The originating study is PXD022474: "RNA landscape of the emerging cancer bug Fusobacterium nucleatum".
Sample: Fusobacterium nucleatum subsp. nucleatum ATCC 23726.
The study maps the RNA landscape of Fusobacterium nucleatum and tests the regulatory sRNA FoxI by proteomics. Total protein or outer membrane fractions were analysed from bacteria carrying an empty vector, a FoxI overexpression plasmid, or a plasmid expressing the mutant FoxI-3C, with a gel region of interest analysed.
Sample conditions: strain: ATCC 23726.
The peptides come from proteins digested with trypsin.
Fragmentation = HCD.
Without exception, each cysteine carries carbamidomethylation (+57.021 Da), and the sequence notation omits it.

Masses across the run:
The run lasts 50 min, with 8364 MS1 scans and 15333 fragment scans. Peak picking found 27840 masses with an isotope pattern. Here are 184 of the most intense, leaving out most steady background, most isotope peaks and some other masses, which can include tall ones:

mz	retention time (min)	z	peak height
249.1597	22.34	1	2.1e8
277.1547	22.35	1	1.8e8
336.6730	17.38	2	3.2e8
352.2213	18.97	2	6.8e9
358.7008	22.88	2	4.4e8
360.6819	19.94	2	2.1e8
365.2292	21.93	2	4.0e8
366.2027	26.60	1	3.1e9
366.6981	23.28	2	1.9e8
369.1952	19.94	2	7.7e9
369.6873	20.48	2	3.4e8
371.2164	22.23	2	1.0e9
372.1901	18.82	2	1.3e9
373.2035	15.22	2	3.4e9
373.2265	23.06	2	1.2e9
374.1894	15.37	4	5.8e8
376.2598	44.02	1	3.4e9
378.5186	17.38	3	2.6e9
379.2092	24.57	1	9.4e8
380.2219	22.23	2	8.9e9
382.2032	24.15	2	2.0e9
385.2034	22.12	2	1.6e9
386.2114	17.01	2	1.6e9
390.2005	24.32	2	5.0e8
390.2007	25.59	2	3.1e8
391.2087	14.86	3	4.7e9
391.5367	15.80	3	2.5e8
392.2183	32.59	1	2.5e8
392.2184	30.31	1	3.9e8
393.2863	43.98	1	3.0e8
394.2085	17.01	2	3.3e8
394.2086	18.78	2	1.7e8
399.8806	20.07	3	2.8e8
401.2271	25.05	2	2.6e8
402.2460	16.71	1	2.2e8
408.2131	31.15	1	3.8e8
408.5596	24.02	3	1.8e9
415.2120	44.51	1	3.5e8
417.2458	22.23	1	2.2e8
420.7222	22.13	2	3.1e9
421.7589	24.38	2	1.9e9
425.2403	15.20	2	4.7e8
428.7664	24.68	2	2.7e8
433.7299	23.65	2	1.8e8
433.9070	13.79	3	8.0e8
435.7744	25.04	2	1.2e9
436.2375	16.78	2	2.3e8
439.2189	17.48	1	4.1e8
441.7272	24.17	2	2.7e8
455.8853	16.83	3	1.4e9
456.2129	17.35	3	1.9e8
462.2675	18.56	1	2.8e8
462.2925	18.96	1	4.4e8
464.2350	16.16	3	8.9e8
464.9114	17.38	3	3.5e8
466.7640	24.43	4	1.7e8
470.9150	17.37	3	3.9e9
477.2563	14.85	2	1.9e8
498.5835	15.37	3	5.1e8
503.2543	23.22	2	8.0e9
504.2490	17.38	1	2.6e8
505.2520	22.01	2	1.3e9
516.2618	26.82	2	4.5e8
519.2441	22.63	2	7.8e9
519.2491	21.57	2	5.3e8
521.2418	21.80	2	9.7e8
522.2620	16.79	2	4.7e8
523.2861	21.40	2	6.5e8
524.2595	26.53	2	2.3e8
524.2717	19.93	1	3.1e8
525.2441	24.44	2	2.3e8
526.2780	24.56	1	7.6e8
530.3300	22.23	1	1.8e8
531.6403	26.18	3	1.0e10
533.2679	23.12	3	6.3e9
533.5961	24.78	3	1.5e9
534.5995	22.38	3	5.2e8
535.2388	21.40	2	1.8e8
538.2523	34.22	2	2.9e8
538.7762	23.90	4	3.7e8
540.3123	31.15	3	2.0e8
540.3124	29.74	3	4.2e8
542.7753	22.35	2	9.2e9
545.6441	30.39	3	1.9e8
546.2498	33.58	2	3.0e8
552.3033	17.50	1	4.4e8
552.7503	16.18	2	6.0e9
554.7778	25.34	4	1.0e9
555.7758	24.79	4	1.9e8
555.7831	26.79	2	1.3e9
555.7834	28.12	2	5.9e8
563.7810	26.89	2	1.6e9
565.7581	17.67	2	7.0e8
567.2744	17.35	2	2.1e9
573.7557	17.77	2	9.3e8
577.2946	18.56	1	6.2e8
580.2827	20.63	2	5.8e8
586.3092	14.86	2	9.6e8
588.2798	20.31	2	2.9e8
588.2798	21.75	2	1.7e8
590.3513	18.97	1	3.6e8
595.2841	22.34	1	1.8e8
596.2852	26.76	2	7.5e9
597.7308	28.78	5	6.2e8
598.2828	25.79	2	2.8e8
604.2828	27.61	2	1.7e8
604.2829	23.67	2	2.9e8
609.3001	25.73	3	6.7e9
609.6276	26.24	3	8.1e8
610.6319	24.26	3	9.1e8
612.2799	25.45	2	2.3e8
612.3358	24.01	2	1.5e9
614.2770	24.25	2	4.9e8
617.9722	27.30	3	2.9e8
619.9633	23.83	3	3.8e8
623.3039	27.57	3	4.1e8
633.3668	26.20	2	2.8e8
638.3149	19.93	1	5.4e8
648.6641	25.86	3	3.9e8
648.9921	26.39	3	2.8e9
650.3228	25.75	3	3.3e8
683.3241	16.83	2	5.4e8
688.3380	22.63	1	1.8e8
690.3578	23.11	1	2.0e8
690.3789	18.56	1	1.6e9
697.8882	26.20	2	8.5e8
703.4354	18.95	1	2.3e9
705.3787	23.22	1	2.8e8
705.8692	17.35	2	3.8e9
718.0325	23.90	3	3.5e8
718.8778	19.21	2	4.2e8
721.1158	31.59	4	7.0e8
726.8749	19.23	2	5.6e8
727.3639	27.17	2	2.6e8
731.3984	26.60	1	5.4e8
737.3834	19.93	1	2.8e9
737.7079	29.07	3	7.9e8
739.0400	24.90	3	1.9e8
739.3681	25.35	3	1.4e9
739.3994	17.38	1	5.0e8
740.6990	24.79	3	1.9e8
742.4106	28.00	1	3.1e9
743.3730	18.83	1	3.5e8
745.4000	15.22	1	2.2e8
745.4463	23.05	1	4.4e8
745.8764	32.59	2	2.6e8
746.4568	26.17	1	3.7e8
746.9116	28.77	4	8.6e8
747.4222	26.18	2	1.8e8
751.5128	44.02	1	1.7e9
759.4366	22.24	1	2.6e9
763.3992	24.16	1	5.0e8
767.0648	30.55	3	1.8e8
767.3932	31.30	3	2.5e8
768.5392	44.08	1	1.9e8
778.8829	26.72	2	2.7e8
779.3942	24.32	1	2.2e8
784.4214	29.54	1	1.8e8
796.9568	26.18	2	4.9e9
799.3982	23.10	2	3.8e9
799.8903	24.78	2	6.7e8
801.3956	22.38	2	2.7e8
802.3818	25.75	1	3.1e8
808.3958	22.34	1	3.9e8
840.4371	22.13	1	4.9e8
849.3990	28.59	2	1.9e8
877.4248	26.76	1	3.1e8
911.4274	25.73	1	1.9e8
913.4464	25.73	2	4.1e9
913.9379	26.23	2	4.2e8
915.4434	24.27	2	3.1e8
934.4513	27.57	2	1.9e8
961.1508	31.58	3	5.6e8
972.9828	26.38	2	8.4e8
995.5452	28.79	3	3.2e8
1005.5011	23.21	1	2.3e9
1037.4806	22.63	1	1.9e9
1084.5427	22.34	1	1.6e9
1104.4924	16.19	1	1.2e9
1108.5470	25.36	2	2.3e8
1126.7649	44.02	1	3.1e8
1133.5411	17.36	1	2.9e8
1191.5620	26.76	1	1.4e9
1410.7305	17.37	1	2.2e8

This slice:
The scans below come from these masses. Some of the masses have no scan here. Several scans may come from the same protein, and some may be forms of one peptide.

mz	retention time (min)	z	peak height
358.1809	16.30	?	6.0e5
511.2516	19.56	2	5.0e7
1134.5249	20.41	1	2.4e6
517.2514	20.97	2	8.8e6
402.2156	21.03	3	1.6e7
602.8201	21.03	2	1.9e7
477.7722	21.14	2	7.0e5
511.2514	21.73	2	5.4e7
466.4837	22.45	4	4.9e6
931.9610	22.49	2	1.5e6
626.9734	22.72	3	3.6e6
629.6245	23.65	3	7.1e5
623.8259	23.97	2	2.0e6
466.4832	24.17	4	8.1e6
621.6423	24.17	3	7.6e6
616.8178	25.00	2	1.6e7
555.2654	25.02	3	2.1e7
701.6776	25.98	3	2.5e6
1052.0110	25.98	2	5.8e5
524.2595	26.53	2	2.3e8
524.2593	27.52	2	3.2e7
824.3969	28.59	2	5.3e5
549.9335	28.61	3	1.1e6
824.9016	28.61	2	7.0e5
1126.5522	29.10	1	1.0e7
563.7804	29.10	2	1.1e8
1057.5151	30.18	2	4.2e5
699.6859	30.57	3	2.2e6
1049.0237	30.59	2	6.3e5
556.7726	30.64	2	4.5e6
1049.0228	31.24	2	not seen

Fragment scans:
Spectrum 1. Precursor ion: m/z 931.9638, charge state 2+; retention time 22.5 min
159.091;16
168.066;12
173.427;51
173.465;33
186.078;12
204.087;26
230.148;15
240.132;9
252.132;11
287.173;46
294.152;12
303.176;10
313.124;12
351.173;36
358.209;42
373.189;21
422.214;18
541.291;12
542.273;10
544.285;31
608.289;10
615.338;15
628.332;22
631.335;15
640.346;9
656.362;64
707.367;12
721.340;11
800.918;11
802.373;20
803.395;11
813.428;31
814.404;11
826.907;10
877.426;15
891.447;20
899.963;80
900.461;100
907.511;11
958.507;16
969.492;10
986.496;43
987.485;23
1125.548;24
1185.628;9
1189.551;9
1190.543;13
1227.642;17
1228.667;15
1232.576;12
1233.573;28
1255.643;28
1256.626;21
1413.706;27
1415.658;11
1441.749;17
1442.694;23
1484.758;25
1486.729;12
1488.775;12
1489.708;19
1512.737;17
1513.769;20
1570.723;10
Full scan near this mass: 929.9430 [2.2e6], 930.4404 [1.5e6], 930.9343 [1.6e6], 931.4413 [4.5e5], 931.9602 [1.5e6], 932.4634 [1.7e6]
Proposed peptide: AKNWRW(+15.99)QPTAWAGM(+15.99)K, 50%
From: Major outer membrane protein (HMPREF0397_1003, D5RCR8), if the peptide is right
Marked peaks: 294.152 [y2] | 351.173 [y3] | 422.214 [y4] | 608.289 [y5] | 877.426 [y8] | 656.362 [b5] | 986.496 [b7] | 542.273 [b8 2+] | 1255.643 [b10] | 628.332 [b10 2+] | 1512.737 [b12] | 287.173 [y3-CH4SO] | 358.209 [y4-CH4SO] | 813.428 [y8-CH4SO] | 987.485 [y9-H2O] | 1189.551 [y10-H2O] | 1190.543 [y10-NH3] | 958.507 [a7] | 1227.642 [a10] | 1484.758 [a12] | 899.963 [p-CH4SO 2+] | 159.091 [immonium W] | 900.461 [p-CH4SO 2+ 13C]

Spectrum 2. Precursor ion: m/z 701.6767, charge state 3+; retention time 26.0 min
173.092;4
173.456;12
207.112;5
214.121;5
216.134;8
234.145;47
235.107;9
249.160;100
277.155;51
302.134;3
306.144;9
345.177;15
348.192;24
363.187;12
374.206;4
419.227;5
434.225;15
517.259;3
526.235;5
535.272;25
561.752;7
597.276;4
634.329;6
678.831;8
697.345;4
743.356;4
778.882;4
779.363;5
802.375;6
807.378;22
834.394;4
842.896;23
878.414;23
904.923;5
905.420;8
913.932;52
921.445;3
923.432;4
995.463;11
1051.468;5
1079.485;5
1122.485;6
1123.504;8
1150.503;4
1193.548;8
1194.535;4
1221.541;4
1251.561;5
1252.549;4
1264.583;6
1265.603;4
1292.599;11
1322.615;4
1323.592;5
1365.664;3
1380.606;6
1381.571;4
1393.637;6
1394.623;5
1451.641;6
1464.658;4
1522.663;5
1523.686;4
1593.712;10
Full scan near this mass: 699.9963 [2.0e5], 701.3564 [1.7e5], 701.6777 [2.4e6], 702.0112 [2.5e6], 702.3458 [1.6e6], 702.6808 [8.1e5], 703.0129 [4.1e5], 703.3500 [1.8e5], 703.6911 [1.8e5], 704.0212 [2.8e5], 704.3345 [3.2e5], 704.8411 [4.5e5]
Proposed peptide: LYAAAGAEYRNW(+31.99)AVTAESK, 85%
From: Major outer membrane protein (HMPREF0397_1003, D5RCR8)
Marked peaks: 234.145 [y2] | 363.187 [y3] | 434.225 [y4] | 535.272 [y5] | 634.329 [y6] | 923.432 [y8] | 678.831 [y11 2+] | 743.356 [y12 2+] | 778.882 [y13 2+] | 807.378 [y14 2+] | 842.896 [y15 2+] | 878.414 [y16 2+] | 913.932 [y17 2+] | 995.463 [y18 2+] | 277.155 [b2] | 348.192 [b3] | 419.227 [b4] | 216.134 [y2-H2O] | 345.177 [y3-H2O] | 173.092 [y3-H2O 2+] | 517.259 [y5-H2O] | 905.420 [y8-H2O] | 834.394 [y15-NH3 2+] | 904.923 [y17-H2O 2+] | 1380.606 [b12-H2O] | 1451.641 [b13-H2O] | 249.160 [a2] | 207.112 [internal YA-CO] | 235.107 [internal YA] | 302.134 [internal TAE] | 306.144 [internal YAA]

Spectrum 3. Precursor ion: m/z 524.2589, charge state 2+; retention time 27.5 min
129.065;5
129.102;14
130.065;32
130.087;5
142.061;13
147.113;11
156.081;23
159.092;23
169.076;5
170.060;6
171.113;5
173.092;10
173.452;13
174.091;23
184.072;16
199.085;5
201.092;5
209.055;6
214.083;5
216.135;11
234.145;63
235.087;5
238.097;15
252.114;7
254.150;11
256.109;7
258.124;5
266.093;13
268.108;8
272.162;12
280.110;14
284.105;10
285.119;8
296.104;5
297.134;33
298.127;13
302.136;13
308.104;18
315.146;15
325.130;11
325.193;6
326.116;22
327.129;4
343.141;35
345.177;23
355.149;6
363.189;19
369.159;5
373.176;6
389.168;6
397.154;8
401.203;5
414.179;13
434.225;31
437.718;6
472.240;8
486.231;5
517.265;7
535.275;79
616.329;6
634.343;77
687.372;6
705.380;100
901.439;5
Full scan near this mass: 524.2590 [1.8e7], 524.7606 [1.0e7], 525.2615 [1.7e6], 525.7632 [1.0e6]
Proposed peptide: (+42.01)-NWAVTAESK, 45%
From: Major outer membrane protein (HMPREF0397_1003, D5RCR8), if the peptide is right
Marked peaks: 147.113 [y1] | 234.145 [y2] | 363.189 [y3] | 434.225 [y4] | 535.275 [y5] | 634.343 [y6] | 705.380 [y7] | 343.141 [b2] | 414.179 [b3] | 129.102 [y1-H2O] | 130.087 [y1-NH3] | 216.135 [y2-H2O] | 345.177 [y3-H2O] | 517.265 [y5-H2O] | 616.329 [y6-H2O] | 687.372 [y7-H2O] | 437.718 [y8-NH3 2+] | 325.130 [b2-H2O] | 326.116 [b2-NH3] | 397.154 [b3-NH3] | 129.065 [a1] | 315.146 [a2] | 171.113 [internal AV] | 173.092 [internal TA] | 254.150 [internal AVT-H2O] | 258.124 [internal WA] | 272.162 [internal AVT] | 302.136 [internal TAE] | 389.168 [internal TAES] | 401.203 [internal VTAE] | 159.092 [immonium W]

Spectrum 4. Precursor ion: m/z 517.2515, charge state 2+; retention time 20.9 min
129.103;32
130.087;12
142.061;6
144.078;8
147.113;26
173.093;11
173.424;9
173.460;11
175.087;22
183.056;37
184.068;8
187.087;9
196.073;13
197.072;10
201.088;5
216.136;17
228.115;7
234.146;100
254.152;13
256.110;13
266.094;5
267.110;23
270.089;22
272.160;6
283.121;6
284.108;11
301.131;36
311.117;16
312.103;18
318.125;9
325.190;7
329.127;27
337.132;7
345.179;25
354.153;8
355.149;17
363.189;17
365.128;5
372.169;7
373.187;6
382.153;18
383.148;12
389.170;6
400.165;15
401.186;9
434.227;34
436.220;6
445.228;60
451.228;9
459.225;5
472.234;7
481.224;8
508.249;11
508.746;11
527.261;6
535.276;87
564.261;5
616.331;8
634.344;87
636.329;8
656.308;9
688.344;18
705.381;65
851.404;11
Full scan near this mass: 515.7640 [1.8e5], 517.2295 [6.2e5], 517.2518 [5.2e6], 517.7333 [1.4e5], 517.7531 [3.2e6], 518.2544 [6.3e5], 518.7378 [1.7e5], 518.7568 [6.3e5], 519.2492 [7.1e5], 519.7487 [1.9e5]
Relative to scan 2, this peptide measures about 1069.52 Da lighter. Recurring here: that scan's y2, y3, y4, y5 and y6.
Proposed peptide: (+27.99)-NWAVTAESK, 75%
From: Major outer membrane protein (HMPREF0397_1003, D5RCR8), if the peptide is right
Marked peaks: 147.113 [y1] | 234.146 [y2] | 363.189 [y3] | 434.227 [y4] | 535.276 [y5] | 634.344 [y6] | 705.381 [y7] | 329.127 [b2] | 400.165 [b3] | 129.103 [y1-H2O] | 130.087 [y1-NH3] | 216.136 [y2-H2O] | 345.179 [y3-H2O] | 616.331 [y6-H2O] | 311.117 [b2-H2O] | 312.103 [b2-NH3] | 382.153 [b3-H2O] | 481.224 [b4-H2O] | 301.131 [a2] | 372.169 [a3] | 508.249 [p-H2O 2+] | 508.746 [p-NH3 2+] | 173.093 [internal TA] | 201.088 [internal AE] | 254.152 [internal AVT-H2O] | 272.160 [internal AVT] | 389.170 [internal TAES]

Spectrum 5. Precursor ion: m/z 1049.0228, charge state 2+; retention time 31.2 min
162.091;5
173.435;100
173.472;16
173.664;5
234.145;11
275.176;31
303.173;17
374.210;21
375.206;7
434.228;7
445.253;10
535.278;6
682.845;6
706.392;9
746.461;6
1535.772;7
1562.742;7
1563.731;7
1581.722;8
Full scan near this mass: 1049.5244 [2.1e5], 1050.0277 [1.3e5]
Proposed peptide: (+26.02)-LYAAAGAEYRNWAVTAESK, 40%
From: Major outer membrane protein (HMPREF0397_1003, D5RCR8), if the peptide is right
Marked peaks: 234.145 [y2] | 434.228 [y4] | 535.278 [y5] | 303.173 [b2] | 374.210 [b3] | 445.253 [b4] | 275.176 [a2]

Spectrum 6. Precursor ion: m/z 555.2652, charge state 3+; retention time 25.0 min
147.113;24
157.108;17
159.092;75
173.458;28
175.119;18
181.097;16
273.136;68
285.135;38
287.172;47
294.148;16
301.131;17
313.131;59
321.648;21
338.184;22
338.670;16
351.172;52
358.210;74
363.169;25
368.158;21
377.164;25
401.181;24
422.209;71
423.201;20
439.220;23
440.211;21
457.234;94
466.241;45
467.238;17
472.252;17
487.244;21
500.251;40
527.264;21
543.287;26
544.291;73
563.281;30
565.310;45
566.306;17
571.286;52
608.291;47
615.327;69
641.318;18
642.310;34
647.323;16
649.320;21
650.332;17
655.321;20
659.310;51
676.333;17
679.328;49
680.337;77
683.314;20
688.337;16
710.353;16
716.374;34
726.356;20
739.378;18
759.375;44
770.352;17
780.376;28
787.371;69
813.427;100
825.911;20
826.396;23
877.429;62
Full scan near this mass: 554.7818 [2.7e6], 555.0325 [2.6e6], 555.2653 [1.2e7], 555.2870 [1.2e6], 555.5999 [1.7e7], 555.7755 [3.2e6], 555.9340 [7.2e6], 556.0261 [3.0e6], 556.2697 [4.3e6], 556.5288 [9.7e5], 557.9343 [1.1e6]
Proposed peptide: NWRW(+15.99)QPTAWAGM(+15.99)K, 75%
From: Major outer membrane protein (HMPREF0397_1003, D5RCR8), if the peptide is right
Marked peaks: 147.113 [y1] | 294.148 [y2] | 351.172 [y3] | 422.209 [y4] | 608.291 [y5] | 679.328 [y6] | 780.376 [y7] | 877.429 [y8] | 439.220 [y8 2+] | 301.131 [b2] | 457.234 [b3] | 659.310 [b4] | 787.371 [b5] | 287.172 [y3-CH4SO] | 358.210 [y4-CH4SO] | 544.291 [y5-CH4SO] | 615.327 [y6-CH4SO] | 716.374 [y7-CH4SO] | 813.427 [y8-CH4SO] | 440.211 [b3-NH3] | 321.648 [b4-NH3 2+] | 273.136 [a2] | 759.375 [a5] | 487.244 [internal RW(+15.99)Q] | 527.264 [internal PTAWA] | 159.092 [immonium W]

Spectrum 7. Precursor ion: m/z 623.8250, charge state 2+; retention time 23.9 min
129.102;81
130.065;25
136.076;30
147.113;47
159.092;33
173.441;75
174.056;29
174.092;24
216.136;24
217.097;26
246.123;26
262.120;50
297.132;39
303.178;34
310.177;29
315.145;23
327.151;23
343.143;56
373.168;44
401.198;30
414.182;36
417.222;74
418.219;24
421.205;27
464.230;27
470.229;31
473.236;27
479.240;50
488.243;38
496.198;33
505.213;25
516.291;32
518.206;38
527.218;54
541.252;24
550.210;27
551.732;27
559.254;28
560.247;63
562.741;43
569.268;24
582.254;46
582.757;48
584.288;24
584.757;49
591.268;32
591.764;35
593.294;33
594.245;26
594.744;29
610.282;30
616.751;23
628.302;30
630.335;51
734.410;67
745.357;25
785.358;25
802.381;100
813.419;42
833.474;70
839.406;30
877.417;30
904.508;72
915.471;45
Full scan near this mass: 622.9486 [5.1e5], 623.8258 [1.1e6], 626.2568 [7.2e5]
Proposed peptide: (+42.01)-NWAVTAESKAK, 30%
From: Major outer membrane protein (HMPREF0397_1003, D5RCR8), if the peptide is right
Marked peaks: 147.113 [y1] | 734.410 [y7] | 833.474 [y8] | 904.508 [y9] | 343.143 [b2] | 414.182 [b3] | 129.102 [y1-H2O] | 315.145 [a2] | 159.092 [immonium W]

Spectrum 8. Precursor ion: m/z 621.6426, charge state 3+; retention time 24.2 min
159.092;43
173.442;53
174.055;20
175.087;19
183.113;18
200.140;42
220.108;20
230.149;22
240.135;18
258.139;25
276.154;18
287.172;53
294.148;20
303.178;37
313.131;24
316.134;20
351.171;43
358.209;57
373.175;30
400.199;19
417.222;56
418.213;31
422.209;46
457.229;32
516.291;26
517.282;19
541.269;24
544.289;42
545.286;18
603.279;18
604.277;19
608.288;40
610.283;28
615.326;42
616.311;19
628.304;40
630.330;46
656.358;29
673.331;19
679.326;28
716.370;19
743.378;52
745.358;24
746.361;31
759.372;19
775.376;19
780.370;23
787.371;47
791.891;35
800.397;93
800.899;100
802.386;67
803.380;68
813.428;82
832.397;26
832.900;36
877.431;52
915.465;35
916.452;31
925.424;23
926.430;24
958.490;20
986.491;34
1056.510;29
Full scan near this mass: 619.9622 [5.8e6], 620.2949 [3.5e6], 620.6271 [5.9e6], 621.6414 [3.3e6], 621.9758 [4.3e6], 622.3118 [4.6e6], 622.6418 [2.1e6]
Proposed peptide: AKNWRW(+15.99)QPTAWAGM(+15.99)K, 55%; alternatively AKNW(+15.99)RWQPTAWAGM(+15.99)K, 15%
From: Major outer membrane protein (HMPREF0397_1003, D5RCR8), if the peptide is right
Marked peaks (best match): 294.148 [y2] | 351.171 [y3] | 422.209 [y4] | 608.288 [y5] | 679.326 [y6] | 780.370 [y7] | 877.431 [y8] | 604.277 [y10 2+] | 775.376 [y12 2+] | 832.397 [y13 2+] | 200.140 [b2] | 656.358 [b5] | 986.491 [b7] | 230.149 [y2-CH4SO] | 287.172 [y3-CH4SO] | 358.209 [y4-CH4SO] | 544.289 [y5-CH4SO] | 615.326 [y6-CH4SO] | 716.370 [y7-CH4SO] | 813.428 [y8-CH4SO] | 673.331 [y11-H2O 2+] | 743.378 [y12-CH4SO 2+] | 800.397 [y13-CH4SO 2+] | 183.113 [b2-NH3] | 457.229 [internal NWR] | 159.092 [immonium W] | 800.899 [y13-CH4SO 2+ 13C] | 832.900 [y13 2+ 13C]

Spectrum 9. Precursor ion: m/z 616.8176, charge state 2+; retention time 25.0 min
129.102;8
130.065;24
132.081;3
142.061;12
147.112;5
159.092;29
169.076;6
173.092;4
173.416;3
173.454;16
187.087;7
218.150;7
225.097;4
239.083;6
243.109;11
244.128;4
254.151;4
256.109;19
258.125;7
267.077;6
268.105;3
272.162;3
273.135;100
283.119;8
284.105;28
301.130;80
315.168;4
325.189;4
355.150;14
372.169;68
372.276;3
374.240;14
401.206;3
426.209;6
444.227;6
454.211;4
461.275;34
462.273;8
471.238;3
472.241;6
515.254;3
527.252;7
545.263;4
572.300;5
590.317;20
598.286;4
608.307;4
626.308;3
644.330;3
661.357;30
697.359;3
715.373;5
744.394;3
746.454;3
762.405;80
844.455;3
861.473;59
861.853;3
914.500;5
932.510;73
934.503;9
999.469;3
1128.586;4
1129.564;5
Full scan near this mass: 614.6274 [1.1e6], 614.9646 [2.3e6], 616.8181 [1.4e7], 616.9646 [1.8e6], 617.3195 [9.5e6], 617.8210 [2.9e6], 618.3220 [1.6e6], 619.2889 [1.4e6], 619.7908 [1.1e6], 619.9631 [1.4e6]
Proposed peptide: NWAVTAESK(+27.99)AK, 90%
From: Major outer membrane protein (HMPREF0397_1003, D5RCR8)
Marked peaks: 147.112 [y1] | 218.150 [y2] | 374.240 [y3] | 461.275 [y4] | 590.317 [y5] | 661.357 [y6] | 762.405 [y7] | 861.473 [y8] | 932.510 [y9] | 301.130 [b2] | 372.169 [b3] | 471.238 [b4] | 129.102 [y1-H2O] | 572.300 [y5-H2O] | 644.330 [y6-NH3] | 744.394 [y7-H2O] | 844.455 [y8-NH3] | 914.500 [y9-H2O] | 283.119 [b2-H2O] | 284.105 [b2-NH3] | 454.211 [b4-NH3] | 273.135 [a2] | 608.307 [p-NH3 2+] | 173.092 [internal TA] | 254.151 [internal AVT-H2O] | 258.125 [internal WA] | 272.162 [internal AVT] | 315.168 [internal SK(+27.99)A] | 401.206 [internal VTAE] | 159.092 [immonium W]

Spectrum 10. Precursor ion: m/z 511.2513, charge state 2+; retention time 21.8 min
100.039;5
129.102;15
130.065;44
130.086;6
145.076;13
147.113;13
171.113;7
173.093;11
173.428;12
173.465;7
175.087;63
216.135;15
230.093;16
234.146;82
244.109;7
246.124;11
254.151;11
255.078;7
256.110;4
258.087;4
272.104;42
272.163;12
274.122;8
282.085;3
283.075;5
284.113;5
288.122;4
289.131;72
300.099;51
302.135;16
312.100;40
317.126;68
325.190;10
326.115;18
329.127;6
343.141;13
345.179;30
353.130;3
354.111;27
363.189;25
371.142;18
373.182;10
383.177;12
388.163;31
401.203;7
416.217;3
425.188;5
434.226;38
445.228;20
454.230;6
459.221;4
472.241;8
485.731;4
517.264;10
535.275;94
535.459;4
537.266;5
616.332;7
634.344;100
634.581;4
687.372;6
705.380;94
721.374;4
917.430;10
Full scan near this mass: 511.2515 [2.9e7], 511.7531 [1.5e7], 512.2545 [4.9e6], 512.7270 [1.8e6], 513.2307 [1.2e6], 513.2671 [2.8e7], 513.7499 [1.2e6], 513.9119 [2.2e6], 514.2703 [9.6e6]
Against scan 2, this peptide measures about 1081.52 Da lighter. The peaks in common include that scan's y2, y3, y4, y5 and y6.
Proposed peptide: NW(+15.99)AVTAESK, 90%
From: Major outer membrane protein (HMPREF0397_1003, D5RCR8)
Marked peaks: 147.113 [y1] | 234.146 [y2] | 363.189 [y3] | 434.226 [y4] | 535.275 [y5] | 634.344 [y6] | 705.380 [y7] | 454.230 [y8 2+] | 317.126 [b2] | 388.163 [b3] | 129.102 [y1-H2O] | 130.086 [y1-NH3] | 216.135 [y2-H2O] | 345.179 [y3-H2O] | 416.217 [y4-H2O] | 517.264 [y5-H2O] | 616.332 [y6-H2O] | 687.372 [y7-H2O] | 445.228 [y8-H2O 2+] | 300.099 [b2-NH3] | 289.131 [a2] | 171.113 [internal AV] | 173.093 [internal TA] | 246.124 [internal W(+15.99)A-CO] | 254.151 [internal AVT-H2O] | 272.163 [internal AVT] | 274.122 [internal W(+15.99)A] | 288.122 [internal AES] | 302.135 [internal TAE] | 401.203 [internal VTAE]

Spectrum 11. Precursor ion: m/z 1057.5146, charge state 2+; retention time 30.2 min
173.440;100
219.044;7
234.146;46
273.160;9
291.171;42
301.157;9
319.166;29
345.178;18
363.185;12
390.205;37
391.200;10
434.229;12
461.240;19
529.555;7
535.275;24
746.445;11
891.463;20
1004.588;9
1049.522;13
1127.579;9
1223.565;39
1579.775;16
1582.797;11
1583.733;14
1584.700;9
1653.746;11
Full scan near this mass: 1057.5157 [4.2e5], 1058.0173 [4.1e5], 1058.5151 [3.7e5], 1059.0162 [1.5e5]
Proposed peptide: (+43.01)-LYAAAGAEYRNWAVTAESK, 35%
From: Major outer membrane protein (HMPREF0397_1003, D5RCR8), if the peptide is right
Marked peaks: 234.146 [y2] | 363.185 [y3] | 434.229 [y4] | 535.275 [y5] | 891.463 [y8] | 391.200 [b3] | 1579.775 [b14] | 345.178 [y3-H2O]

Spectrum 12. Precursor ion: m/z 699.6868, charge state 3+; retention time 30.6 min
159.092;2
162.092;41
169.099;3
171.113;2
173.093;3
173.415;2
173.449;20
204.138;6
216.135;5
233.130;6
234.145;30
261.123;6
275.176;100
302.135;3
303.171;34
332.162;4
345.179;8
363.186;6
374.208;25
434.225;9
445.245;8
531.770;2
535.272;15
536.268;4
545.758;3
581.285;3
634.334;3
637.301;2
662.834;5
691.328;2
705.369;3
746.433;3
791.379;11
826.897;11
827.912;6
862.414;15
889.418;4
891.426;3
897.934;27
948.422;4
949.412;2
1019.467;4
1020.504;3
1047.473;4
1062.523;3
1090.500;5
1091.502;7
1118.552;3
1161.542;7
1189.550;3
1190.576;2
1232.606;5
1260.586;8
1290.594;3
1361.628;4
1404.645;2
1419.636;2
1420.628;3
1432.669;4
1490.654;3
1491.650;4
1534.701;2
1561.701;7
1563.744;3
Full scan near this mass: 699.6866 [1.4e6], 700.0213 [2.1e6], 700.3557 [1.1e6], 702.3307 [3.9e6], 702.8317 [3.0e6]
Relative to scan 2, this peptide measures about 5.97 Da lighter. The peaks in common include that scan's y2, y3, y4, y5 and y6.
Proposed peptide: (+26.02)-LYAAAGAEYRNWAVTAESK, 85%
From: Major outer membrane protein (HMPREF0397_1003, D5RCR8)
Marked peaks: 234.145 [y2] | 363.186 [y3] | 434.225 [y4] | 535.272 [y5] | 634.334 [y6] | 705.369 [y7] | 662.834 [y11 2+] | 791.379 [y14 2+] | 826.897 [y15 2+] | 862.414 [y16 2+] | 897.934 [y17 2+] | 303.171 [b2] | 374.208 [b3] | 445.245 [b4] | 216.135 [y2-H2O] | 345.179 [y3-H2O] | 173.093 [y3-H2O 2+] | 1563.744 [y14-H2O] | 889.418 [y17-NH3 2+] | 1189.550 [b11-NH3] | 275.176 [a2] | 171.113 [internal AV] | 302.135 [internal TAE] | 159.092 [immonium W]

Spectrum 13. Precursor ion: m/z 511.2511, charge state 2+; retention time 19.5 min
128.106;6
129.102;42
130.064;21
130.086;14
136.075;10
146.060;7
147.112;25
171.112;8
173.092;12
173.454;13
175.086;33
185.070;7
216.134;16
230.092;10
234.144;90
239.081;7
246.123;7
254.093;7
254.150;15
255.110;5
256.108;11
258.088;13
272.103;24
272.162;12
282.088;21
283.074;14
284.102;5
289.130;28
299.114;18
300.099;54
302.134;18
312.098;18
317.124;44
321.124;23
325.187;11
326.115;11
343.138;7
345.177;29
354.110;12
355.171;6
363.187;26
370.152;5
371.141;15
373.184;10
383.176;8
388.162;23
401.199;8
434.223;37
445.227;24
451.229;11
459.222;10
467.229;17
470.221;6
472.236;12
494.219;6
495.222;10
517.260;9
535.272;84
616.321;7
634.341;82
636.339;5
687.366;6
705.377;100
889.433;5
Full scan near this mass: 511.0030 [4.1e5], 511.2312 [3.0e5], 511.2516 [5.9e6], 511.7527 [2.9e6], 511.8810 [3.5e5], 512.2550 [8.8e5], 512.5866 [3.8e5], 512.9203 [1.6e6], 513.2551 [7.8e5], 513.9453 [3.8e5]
The same precursor as scan 10, but 2 min earlier. Shared peaks include that scan's b3, y1, y2, y3, y4, y5, y6 and y7.
Proposed peptide: NW(+15.99)AVTAESK, 75%
From: Major outer membrane protein (HMPREF0397_1003, D5RCR8), if the peptide is right
Marked peaks: 147.112 [y1] | 234.144 [y2] | 363.187 [y3] | 434.223 [y4] | 535.272 [y5] | 634.341 [y6] | 705.377 [y7] | 317.124 [b2] | 388.162 [b3] | 129.102 [y1-H2O] | 130.086 [y1-NH3] | 216.134 [y2-H2O] | 345.177 [y3-H2O] | 517.260 [y5-H2O] | 687.366 [y7-H2O] | 889.433 [y8-H2O] | 445.227 [y8-H2O 2+] | 299.114 [b2-H2O] | 300.099 [b2-NH3] | 370.152 [b3-H2O] | 289.130 [a2] | 171.112 [internal AV] | 173.092 [internal TA] | 254.150 [internal AVT-H2O] | 272.162 [internal AVT] | 302.134 [internal TAE] | 373.184 [internal W(+15.99)AV]

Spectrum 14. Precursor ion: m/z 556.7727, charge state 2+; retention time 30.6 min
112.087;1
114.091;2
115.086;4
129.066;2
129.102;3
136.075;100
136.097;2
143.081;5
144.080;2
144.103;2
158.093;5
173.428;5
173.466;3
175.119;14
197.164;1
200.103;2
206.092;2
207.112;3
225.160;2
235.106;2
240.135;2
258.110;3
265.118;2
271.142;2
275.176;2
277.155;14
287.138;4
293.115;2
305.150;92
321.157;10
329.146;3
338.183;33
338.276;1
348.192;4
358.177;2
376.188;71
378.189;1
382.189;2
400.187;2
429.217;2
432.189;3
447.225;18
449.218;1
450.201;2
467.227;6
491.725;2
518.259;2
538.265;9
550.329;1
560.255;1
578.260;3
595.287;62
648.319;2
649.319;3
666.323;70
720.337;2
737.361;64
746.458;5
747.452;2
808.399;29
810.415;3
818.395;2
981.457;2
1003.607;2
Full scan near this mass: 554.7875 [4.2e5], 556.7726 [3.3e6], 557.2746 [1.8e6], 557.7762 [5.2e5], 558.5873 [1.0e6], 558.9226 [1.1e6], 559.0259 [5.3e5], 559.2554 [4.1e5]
Proposed peptide: (+27.99)-LYAAAGAEYR, 90%
From: Major outer membrane protein (HMPREF0397_1003, D5RCR8)
Marked peaks: 175.119 [y1] | 338.183 [y2] | 467.227 [y3] | 538.265 [y4] | 595.287 [y5] | 666.323 [y6] | 737.361 [y7] | 808.399 [y8] | 305.150 [b2] | 376.188 [b3] | 447.225 [b4] | 518.259 [b5] | 158.093 [y1-NH3] | 321.157 [y2-NH3] | 449.218 [y3-H2O] | 450.201 [y3-NH3] | 578.260 [y5-NH3] | 648.319 [y6-H2O] | 720.337 [y7-NH3] | 287.138 [b2-H2O] | 358.177 [b3-H2O] | 429.217 [b4-H2O] | 114.091 [a1] | 277.155 [a2] | 348.192 [a3] | 115.086 [internal AA-CO] | 129.066 [internal AG] | 143.081 [internal AA] | 200.103 [internal AAG] | 258.110 [internal GAE] | 265.118 [internal EY-CO] | 271.142 [internal AAAG] | 293.115 [internal EY] | 329.146 [internal AGAE] | 112.087 [immonium R-NH3] | 136.075 [immonium Y]

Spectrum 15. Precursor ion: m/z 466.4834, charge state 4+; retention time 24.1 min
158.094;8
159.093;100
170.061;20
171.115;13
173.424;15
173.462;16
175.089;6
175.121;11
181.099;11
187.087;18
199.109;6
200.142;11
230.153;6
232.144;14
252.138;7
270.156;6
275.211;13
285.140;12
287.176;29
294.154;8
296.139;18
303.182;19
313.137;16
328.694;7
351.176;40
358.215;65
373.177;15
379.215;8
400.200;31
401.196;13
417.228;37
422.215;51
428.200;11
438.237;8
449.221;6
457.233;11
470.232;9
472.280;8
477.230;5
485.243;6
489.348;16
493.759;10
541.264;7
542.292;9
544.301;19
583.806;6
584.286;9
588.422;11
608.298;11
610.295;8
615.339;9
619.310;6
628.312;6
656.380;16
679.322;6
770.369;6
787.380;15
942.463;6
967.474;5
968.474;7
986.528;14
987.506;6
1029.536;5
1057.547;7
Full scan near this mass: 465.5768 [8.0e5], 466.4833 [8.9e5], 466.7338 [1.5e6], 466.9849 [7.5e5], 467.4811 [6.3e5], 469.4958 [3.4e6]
Proposed peptide: AKNWRW(+15.99)QPTAWAGM(+15.99)K, 30%; alternatively AKNW(+15.99)RWQPTAWAGM(+15.99)K, 5%
From: Major outer membrane protein (HMPREF0397_1003, D5RCR8), if the peptide is right
Marked peaks (best match): 294.154 [y2] | 351.176 [y3] | 422.215 [y4] | 608.298 [y5] | 679.322 [y6] | 200.142 [b2] | 656.380 [b5] | 328.694 [b5 2+] | 986.528 [b7] | 493.759 [b7 2+] | 542.292 [b8 2+] | 230.153 [y2-CH4SO] | 287.176 [y3-CH4SO] | 358.215 [y4-CH4SO] | 296.139 [y5-NH3 2+] | 615.339 [y6-CH4SO] | 987.506 [y9-H2O] | 485.243 [b7-NH3 2+] | 583.806 [b9-H2O 2+] | 584.286 [b9-NH3 2+] | 428.200 [internal W(+15.99)QP] | 159.093 [immonium W]

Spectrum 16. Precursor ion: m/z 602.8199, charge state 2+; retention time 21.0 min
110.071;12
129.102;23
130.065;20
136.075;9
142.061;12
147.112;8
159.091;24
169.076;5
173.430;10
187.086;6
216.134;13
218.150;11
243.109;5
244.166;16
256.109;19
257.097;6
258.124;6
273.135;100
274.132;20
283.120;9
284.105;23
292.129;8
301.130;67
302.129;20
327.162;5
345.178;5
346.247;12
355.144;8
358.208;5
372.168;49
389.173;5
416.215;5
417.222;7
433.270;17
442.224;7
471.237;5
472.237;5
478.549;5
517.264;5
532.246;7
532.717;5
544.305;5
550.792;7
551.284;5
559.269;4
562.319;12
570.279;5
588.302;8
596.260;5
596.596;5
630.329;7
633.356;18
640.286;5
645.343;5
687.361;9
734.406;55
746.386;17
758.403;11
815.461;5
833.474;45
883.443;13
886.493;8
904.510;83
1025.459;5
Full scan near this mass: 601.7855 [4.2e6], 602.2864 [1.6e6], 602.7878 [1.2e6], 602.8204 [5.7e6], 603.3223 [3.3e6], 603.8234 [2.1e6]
Relative to scan 9, the neutral mass is about 28.00 Da lighter. Shared peaks include that scan's b2, b3, b4, y1 and y2. Moved by the same mass: that scan's y3 to 346.247, y5 to 562.319, y6 to 633.356, y7 to 734.406, y8 to 833.474.
Proposed peptide: NWAVTAESKAK, 99%
From: Major outer membrane protein (HMPREF0397_1003, D5RCR8)
Marked peaks: 147.112 [y1] | 218.150 [y2] | 346.247 [y3] | 562.319 [y5] | 633.356 [y6] | 734.406 [y7] | 833.474 [y8] | 904.510 [y9] | 301.130 [b2] | 372.168 [b3] | 471.237 [b4] | 129.102 [y1-H2O] | 544.305 [y5-H2O] | 815.461 [y8-H2O] | 886.493 [y9-H2O] | 283.120 [b2-H2O] | 284.105 [b2-NH3] | 355.144 [b3-NH3] | 273.135 [a2] | 216.134 [internal SK] | 258.124 [internal WA] | 345.178 [internal ESK] | 416.215 [internal AESK] | 159.091 [immonium W]

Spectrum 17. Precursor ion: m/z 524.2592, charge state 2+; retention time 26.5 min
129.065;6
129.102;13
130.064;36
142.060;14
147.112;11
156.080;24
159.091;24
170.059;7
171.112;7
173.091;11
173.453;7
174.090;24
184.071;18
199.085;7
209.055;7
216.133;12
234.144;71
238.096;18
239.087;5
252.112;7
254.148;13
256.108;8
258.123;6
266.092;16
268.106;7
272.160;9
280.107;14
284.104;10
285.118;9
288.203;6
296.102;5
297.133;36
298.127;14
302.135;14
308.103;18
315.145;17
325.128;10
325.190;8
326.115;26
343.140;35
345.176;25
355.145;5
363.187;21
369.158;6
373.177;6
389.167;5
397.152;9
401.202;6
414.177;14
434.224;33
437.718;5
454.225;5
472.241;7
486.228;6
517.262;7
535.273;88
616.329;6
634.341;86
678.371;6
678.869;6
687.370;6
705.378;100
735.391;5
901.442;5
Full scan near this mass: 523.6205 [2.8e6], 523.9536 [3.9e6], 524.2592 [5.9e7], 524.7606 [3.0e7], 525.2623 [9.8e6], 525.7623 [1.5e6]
Proposed peptide: (+42.01)-NWAVTAESK, 35%
From: Major outer membrane protein (HMPREF0397_1003, D5RCR8), if the peptide is right
Marked peaks: 147.112 [y1] | 234.144 [y2] | 363.187 [y3] | 434.224 [y4] | 535.273 [y5] | 634.341 [y6] | 705.378 [y7] | 343.140 [b2] | 414.177 [b3] | 129.102 [y1-H2O] | 216.133 [y2-H2O] | 345.176 [y3-H2O] | 517.262 [y5-H2O] | 616.329 [y6-H2O] | 687.370 [y7-H2O] | 437.718 [y8-NH3 2+] | 325.128 [b2-H2O] | 326.115 [b2-NH3] | 397.152 [b3-NH3] | 129.065 [a1] | 315.145 [a2] | 171.112 [internal AV] | 173.091 [internal TA] | 254.148 [internal AVT-H2O] | 258.123 [internal WA] | 272.160 [internal AVT] | 302.135 [internal TAE] | 389.167 [internal TAES] | 401.202 [internal VTAE] | 159.091 [immonium W]

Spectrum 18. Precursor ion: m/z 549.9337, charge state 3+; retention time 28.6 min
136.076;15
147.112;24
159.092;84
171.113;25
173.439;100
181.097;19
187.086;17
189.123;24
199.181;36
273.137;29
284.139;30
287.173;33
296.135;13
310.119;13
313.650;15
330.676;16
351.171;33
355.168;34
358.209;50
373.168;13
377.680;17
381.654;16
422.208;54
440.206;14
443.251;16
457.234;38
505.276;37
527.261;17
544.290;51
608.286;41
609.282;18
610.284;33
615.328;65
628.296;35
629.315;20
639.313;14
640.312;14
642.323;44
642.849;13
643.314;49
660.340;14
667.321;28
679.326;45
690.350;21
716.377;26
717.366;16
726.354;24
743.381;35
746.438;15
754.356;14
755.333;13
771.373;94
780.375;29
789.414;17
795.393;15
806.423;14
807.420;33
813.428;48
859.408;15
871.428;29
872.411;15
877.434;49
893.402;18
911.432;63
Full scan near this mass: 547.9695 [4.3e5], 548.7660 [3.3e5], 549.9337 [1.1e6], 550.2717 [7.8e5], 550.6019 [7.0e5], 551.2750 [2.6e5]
Proposed peptide: NWRWQPTAWAGM(+15.99)K, 99%
From: Major outer membrane protein (HMPREF0397_1003, D5RCR8)
Marked peaks: 147.112 [y1] | 351.171 [y3] | 422.208 [y4] | 608.286 [y5] | 679.326 [y6] | 780.375 [y7] | 877.434 [y8] | 457.234 [b3] | 643.314 [b4] | 771.373 [b5] | 287.173 [y3-CH4SO] | 358.209 [y4-CH4SO] | 544.290 [y5-CH4SO] | 296.135 [y5-NH3 2+] | 615.328 [y6-CH4SO] | 716.377 [y7-CH4SO] | 813.428 [y8-CH4SO] | 859.408 [y8-H2O] | 440.206 [b3-NH3] | 313.650 [b4-NH3 2+] | 754.356 [b5-NH3] | 377.680 [b5-NH3 2+] | 640.312 [b10-H2O 2+] | 273.137 [a2] | 743.381 [a5] | 527.261 [internal PTAWA] | 159.092 [immonium W]

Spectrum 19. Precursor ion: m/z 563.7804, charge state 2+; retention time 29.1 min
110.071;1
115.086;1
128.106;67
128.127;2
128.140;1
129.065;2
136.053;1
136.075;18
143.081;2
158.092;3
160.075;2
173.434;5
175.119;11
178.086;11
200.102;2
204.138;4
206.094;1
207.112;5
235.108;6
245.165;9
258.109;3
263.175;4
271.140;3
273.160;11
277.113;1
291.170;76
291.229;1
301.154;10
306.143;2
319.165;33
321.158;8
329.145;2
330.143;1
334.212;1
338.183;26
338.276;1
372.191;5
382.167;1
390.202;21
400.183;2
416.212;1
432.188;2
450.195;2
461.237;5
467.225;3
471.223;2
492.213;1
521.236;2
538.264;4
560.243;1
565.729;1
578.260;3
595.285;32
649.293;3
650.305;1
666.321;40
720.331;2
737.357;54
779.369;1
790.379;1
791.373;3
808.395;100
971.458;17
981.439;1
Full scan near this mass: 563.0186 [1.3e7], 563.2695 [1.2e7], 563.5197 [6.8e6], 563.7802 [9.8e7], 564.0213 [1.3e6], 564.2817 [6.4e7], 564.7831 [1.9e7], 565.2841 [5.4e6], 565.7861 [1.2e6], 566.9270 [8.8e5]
Compared with scan 14, the neutral mass is about 14.02 Da heavier. The peaks in common include that scan's y1, y2, y3, y4, y5, y6, y7 and y8. Moved by the same mass: that scan's b2 to 319.165, b3 to 390.202, b4 to 461.237.
Proposed peptide: (+42.01)-LYAAAGAEYR, 85%
From: Major outer membrane protein (HMPREF0397_1003, D5RCR8)
Marked peaks: 175.119 [y1] | 338.183 [y2] | 467.225 [y3] | 538.264 [y4] | 595.285 [y5] | 666.321 [y6] | 737.357 [y7] | 808.395 [y8] | 971.458 [y9] | 319.165 [b2] | 390.202 [b3] | 461.237 [b4] | 158.092 [y1-NH3] | 321.158 [y2-NH3] | 450.195 [y3-NH3] | 521.236 [y4-NH3] | 578.260 [y5-NH3] | 649.293 [y6-NH3] | 720.331 [y7-NH3] | 790.379 [y8-H2O] | 791.373 [y8-NH3] | 301.154 [b2-H2O] | 372.191 [b3-H2O] | 128.106 [a1] | 291.170 [a2] | 115.086 [internal AA-CO] | 129.065 [internal AG] | 143.081 [internal AA] | 200.102 [internal AAG] | 207.112 [internal YA-CO] | 235.108 [internal YA] | 258.109 [internal GAE] | 271.140 [internal AAAG] | 306.143 [internal YAA] | 329.145 [internal AGAE] | 136.075 [immonium Y]

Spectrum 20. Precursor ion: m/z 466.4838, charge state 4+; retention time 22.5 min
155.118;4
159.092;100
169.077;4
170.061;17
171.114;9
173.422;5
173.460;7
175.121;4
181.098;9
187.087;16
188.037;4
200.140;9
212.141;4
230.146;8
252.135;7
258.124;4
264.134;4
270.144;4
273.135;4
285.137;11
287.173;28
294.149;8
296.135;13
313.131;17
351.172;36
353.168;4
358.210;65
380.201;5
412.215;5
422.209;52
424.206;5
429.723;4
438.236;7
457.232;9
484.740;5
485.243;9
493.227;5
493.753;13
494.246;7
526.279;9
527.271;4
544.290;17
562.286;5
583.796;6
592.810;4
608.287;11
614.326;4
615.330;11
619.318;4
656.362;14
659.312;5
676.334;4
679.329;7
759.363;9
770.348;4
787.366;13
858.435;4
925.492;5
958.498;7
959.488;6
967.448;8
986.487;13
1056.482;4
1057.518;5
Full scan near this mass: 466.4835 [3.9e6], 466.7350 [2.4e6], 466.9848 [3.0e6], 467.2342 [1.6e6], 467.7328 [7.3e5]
Compared with scan 18, this peptide measures about 215.13 Da heavier. Recurring here: scan 18's y3, y4, y5 and y6. Moved by the same mass: that scan's b4 to 858.435 (b6 here), b5 to 986.487 (b7 here).
Proposed peptide: AKNWRW(+15.99)QPTAWAGM(+15.99)K, 75%; alternatively AKNW(+15.99)RWQPTAWAGM(+15.99)K, 10%
From: Major outer membrane protein (HMPREF0397_1003, D5RCR8)
Marked peaks (best match): 294.149 [y2] | 351.172 [y3] | 422.209 [y4] | 608.287 [y5] | 679.329 [y6] | 200.140 [b2] | 656.362 [b5] | 858.435 [b6] | 429.723 [b6 2+] | 986.487 [b7] | 493.753 [b7 2+] | 592.810 [b9 2+] | 287.173 [y3-CH4SO] | 358.210 [y4-CH4SO] | 544.290 [y5-CH4SO] | 296.135 [y5-NH3 2+] | 615.330 [y6-CH4SO] | 494.246 [y9-H2O 2+] | 484.740 [b7-H2O 2+] | 485.243 [b7-NH3 2+] | 583.796 [b9-H2O 2+] | 619.318 [b10-H2O 2+] | 958.498 [a7] | 252.135 [internal PTA-H2O] | 258.124 [internal AW] | 270.144 [internal PTA] | 457.232 [internal NWR] | 659.312 [internal NWRW(+15.99)] | 159.092 [immonium W]

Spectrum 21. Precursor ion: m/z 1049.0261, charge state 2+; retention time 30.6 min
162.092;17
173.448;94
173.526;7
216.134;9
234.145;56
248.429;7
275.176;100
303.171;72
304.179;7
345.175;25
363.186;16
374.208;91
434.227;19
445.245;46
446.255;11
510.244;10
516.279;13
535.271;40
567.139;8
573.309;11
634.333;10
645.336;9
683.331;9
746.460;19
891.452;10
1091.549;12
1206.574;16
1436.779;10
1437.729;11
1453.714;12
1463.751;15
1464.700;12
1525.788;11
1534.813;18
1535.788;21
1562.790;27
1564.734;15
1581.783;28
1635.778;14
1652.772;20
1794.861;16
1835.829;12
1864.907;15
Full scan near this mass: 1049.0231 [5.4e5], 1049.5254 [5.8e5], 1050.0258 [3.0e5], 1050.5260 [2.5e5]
The same neutral mass as scan 12, in a different charge state and at about the same time. Shared peaks include scan 12's b2, b3, b4, y2, y3, y4, y5 and y6.
Proposed peptide: (+26.02)-LYAAAGAEYRNWAVTAESK, 90%
From: Major outer membrane protein (HMPREF0397_1003, D5RCR8)
Marked peaks: 234.145 [y2] | 363.186 [y3] | 434.227 [y4] | 535.271 [y5] | 634.333 [y6] | 891.452 [y8] | 1453.714 [y12] | 1581.783 [y14] | 1652.772 [y15] | 1794.861 [y17] | 303.171 [b2] | 374.208 [b3] | 445.245 [b4] | 516.279 [b5] | 573.309 [b6] | 1206.574 [b11] | 1562.790 [b14] | 216.134 [y2-H2O] | 345.175 [y3-H2O] | 1564.734 [y14-NH3] | 1635.778 [y15-NH3] | 275.176 [a2]

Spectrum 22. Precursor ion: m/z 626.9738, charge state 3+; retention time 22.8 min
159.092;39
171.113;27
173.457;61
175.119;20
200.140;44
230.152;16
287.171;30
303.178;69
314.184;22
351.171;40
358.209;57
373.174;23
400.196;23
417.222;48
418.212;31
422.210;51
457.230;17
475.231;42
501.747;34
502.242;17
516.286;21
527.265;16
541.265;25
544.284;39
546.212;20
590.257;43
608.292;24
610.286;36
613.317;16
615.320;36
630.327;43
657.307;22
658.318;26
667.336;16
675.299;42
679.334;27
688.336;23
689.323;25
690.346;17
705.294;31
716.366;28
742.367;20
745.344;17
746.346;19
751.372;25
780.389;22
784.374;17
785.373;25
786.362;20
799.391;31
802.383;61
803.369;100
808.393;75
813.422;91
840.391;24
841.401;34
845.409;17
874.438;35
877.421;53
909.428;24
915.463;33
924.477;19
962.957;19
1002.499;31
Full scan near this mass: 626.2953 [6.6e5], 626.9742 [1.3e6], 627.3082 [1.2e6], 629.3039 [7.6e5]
Proposed peptide: AKNWRW(+31.99)QPTAWAGM(+15.99)K, 50%; alternatively AKNW(+31.99)RWQPTAWAGM(+15.99)K, 40%
From: Major outer membrane protein (HMPREF0397_1003, D5RCR8)
Marked peaks (best match): 351.171 [y3] | 422.210 [y4] | 608.292 [y5] | 679.334 [y6] | 780.389 [y7] | 877.421 [y8] | 690.346 [y11 2+] | 840.391 [y13 2+] | 200.140 [b2] | 314.184 [b3] | 874.438 [b6] | 1002.499 [b7] | 501.747 [b7 2+] | 230.152 [y2-CH4SO] | 287.171 [y3-CH4SO] | 358.209 [y4-CH4SO] | 808.393 [y13-CH4SO 2+] | 541.265 [b8-H2O 2+] | 784.374 [b13-H2O 2+] | 457.230 [internal NWR] | 527.265 [internal PTAWA] | 675.299 [internal NWRW(+31.99)] | 689.323 [internal WRW(+31.99)Q] | 159.092 [immonium W]

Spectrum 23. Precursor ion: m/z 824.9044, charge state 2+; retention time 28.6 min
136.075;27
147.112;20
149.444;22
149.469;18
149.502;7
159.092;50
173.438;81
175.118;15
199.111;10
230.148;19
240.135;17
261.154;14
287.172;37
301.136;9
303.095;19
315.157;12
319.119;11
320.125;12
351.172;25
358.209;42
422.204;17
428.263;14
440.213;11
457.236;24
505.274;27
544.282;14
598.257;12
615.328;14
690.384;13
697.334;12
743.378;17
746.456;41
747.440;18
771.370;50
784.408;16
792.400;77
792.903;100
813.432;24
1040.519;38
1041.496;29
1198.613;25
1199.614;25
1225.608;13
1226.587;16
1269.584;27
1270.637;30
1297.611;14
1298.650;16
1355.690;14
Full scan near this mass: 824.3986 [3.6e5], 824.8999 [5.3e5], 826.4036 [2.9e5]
Proposed peptide: NWRWQPTAWAGM(+15.99)K with an M+1 precursor, 90%
From: Major outer membrane protein (HMPREF0397_1003, D5RCR8)
Marked peaks: 147.112 [y1] | 351.172 [y3] | 422.204 [y4] | 457.236 [b3] | 771.370 [b5] | 1040.519 [b8] | 1226.587 [b9] | 1297.611 [b10] | 287.172 [y3-CH4SO] | 358.209 [y4-CH4SO] | 615.328 [y6-CH4SO] | 813.432 [y8-CH4SO] | 743.378 [a5] | 792.400 [p-CH4SO 2+] | 159.092 [immonium W] | 792.903 [p-CH4SO 2+ 13C]

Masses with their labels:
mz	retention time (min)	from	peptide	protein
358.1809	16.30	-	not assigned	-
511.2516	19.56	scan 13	NW(+15.99)AVTAESK (uncertain)	Major outer membrane protein (D5RCR8), if the peptide is right
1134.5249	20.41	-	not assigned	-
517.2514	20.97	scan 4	(+27.99)-NWAVTAESK (uncertain)	Major outer membrane protein (D5RCR8), if the peptide is right
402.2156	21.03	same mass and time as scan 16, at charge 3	NWAVTAESKAK	Major outer membrane protein (D5RCR8)
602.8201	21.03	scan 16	NWAVTAESKAK	Major outer membrane protein (D5RCR8)
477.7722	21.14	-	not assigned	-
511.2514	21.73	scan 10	NW(+15.99)AVTAESK	Major outer membrane protein (D5RCR8)
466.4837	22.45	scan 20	AKNWRW(+15.99)QPTAWAGM(+15.99)K (site uncertain)	Major outer membrane protein (D5RCR8)
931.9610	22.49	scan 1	AKNWRW(+15.99)QPTAWAGM(+15.99)K (only a guess)	Major outer membrane protein (D5RCR8), if the peptide is right
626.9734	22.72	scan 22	AKNWRW(+31.99)QPTAWAGM(+15.99)K (site uncertain)	Major outer membrane protein (D5RCR8)
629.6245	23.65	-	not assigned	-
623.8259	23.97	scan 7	(+42.01)-NWAVTAESKAK (only a guess)	Major outer membrane protein (D5RCR8), if the peptide is right
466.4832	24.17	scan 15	AKNWRW(+15.99)QPTAWAGM(+15.99)K (only a guess)	Major outer membrane protein (D5RCR8), if the peptide is right
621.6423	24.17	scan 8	AKNWRW(+15.99)QPTAWAGM(+15.99)K (uncertain)	Major outer membrane protein (D5RCR8), if the peptide is right
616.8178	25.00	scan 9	NWAVTAESK(+27.99)AK	Major outer membrane protein (D5RCR8)
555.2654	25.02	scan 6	NWRW(+15.99)QPTAWAGM(+15.99)K (uncertain)	Major outer membrane protein (D5RCR8), if the peptide is right
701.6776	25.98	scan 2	LYAAAGAEYRNW(+31.99)AVTAESK	Major outer membrane protein (D5RCR8)
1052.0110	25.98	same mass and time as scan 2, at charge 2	LYAAAGAEYRNW(+31.99)AVTAESK	Major outer membrane protein (D5RCR8)
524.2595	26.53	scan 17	(+42.01)-NWAVTAESK (only a guess)	Major outer membrane protein (D5RCR8), if the peptide is right
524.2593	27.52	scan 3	(+42.01)-NWAVTAESK (only a guess)	Major outer membrane protein (D5RCR8), if the peptide is right
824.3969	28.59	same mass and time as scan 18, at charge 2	NWRWQPTAWAGM(+15.99)K	Major outer membrane protein (D5RCR8)
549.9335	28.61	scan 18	NWRWQPTAWAGM(+15.99)K	Major outer membrane protein (D5RCR8)
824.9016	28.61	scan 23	NWRWQPTAWAGM(+15.99)K with an M+1 precursor	Major outer membrane protein (D5RCR8)
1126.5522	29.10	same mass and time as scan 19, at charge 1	(+42.01)-LYAAAGAEYR	Major outer membrane protein (D5RCR8)
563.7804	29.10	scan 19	(+42.01)-LYAAAGAEYR	Major outer membrane protein (D5RCR8)
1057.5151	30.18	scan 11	(+43.01)-LYAAAGAEYRNWAVTAESK (only a guess)	Major outer membrane protein (D5RCR8), if the peptide is right
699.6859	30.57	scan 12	(+26.02)-LYAAAGAEYRNWAVTAESK	Major outer membrane protein (D5RCR8)
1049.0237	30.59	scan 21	(+26.02)-LYAAAGAEYRNWAVTAESK	Major outer membrane protein (D5RCR8)
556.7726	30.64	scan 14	(+27.99)-LYAAAGAEYR	Major outer membrane protein (D5RCR8)
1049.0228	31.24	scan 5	(+26.02)-LYAAAGAEYRNWAVTAESK (only a guess)	Major outer membrane protein (D5RCR8), if the peptide is right

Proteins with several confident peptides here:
- Scans 2, 9, 10, 12, 14, 16, 18, 19, 20, 21, 22 and 23: 6 peptides of Major outer membrane protein (HMPREF0397_1003, D5RCR8). These scans cover residues 332-365 of its 368 residues. Scans 1, 3, 4, 5, 6, 7, 8, 11, 13, 15 and 17 may belong here too.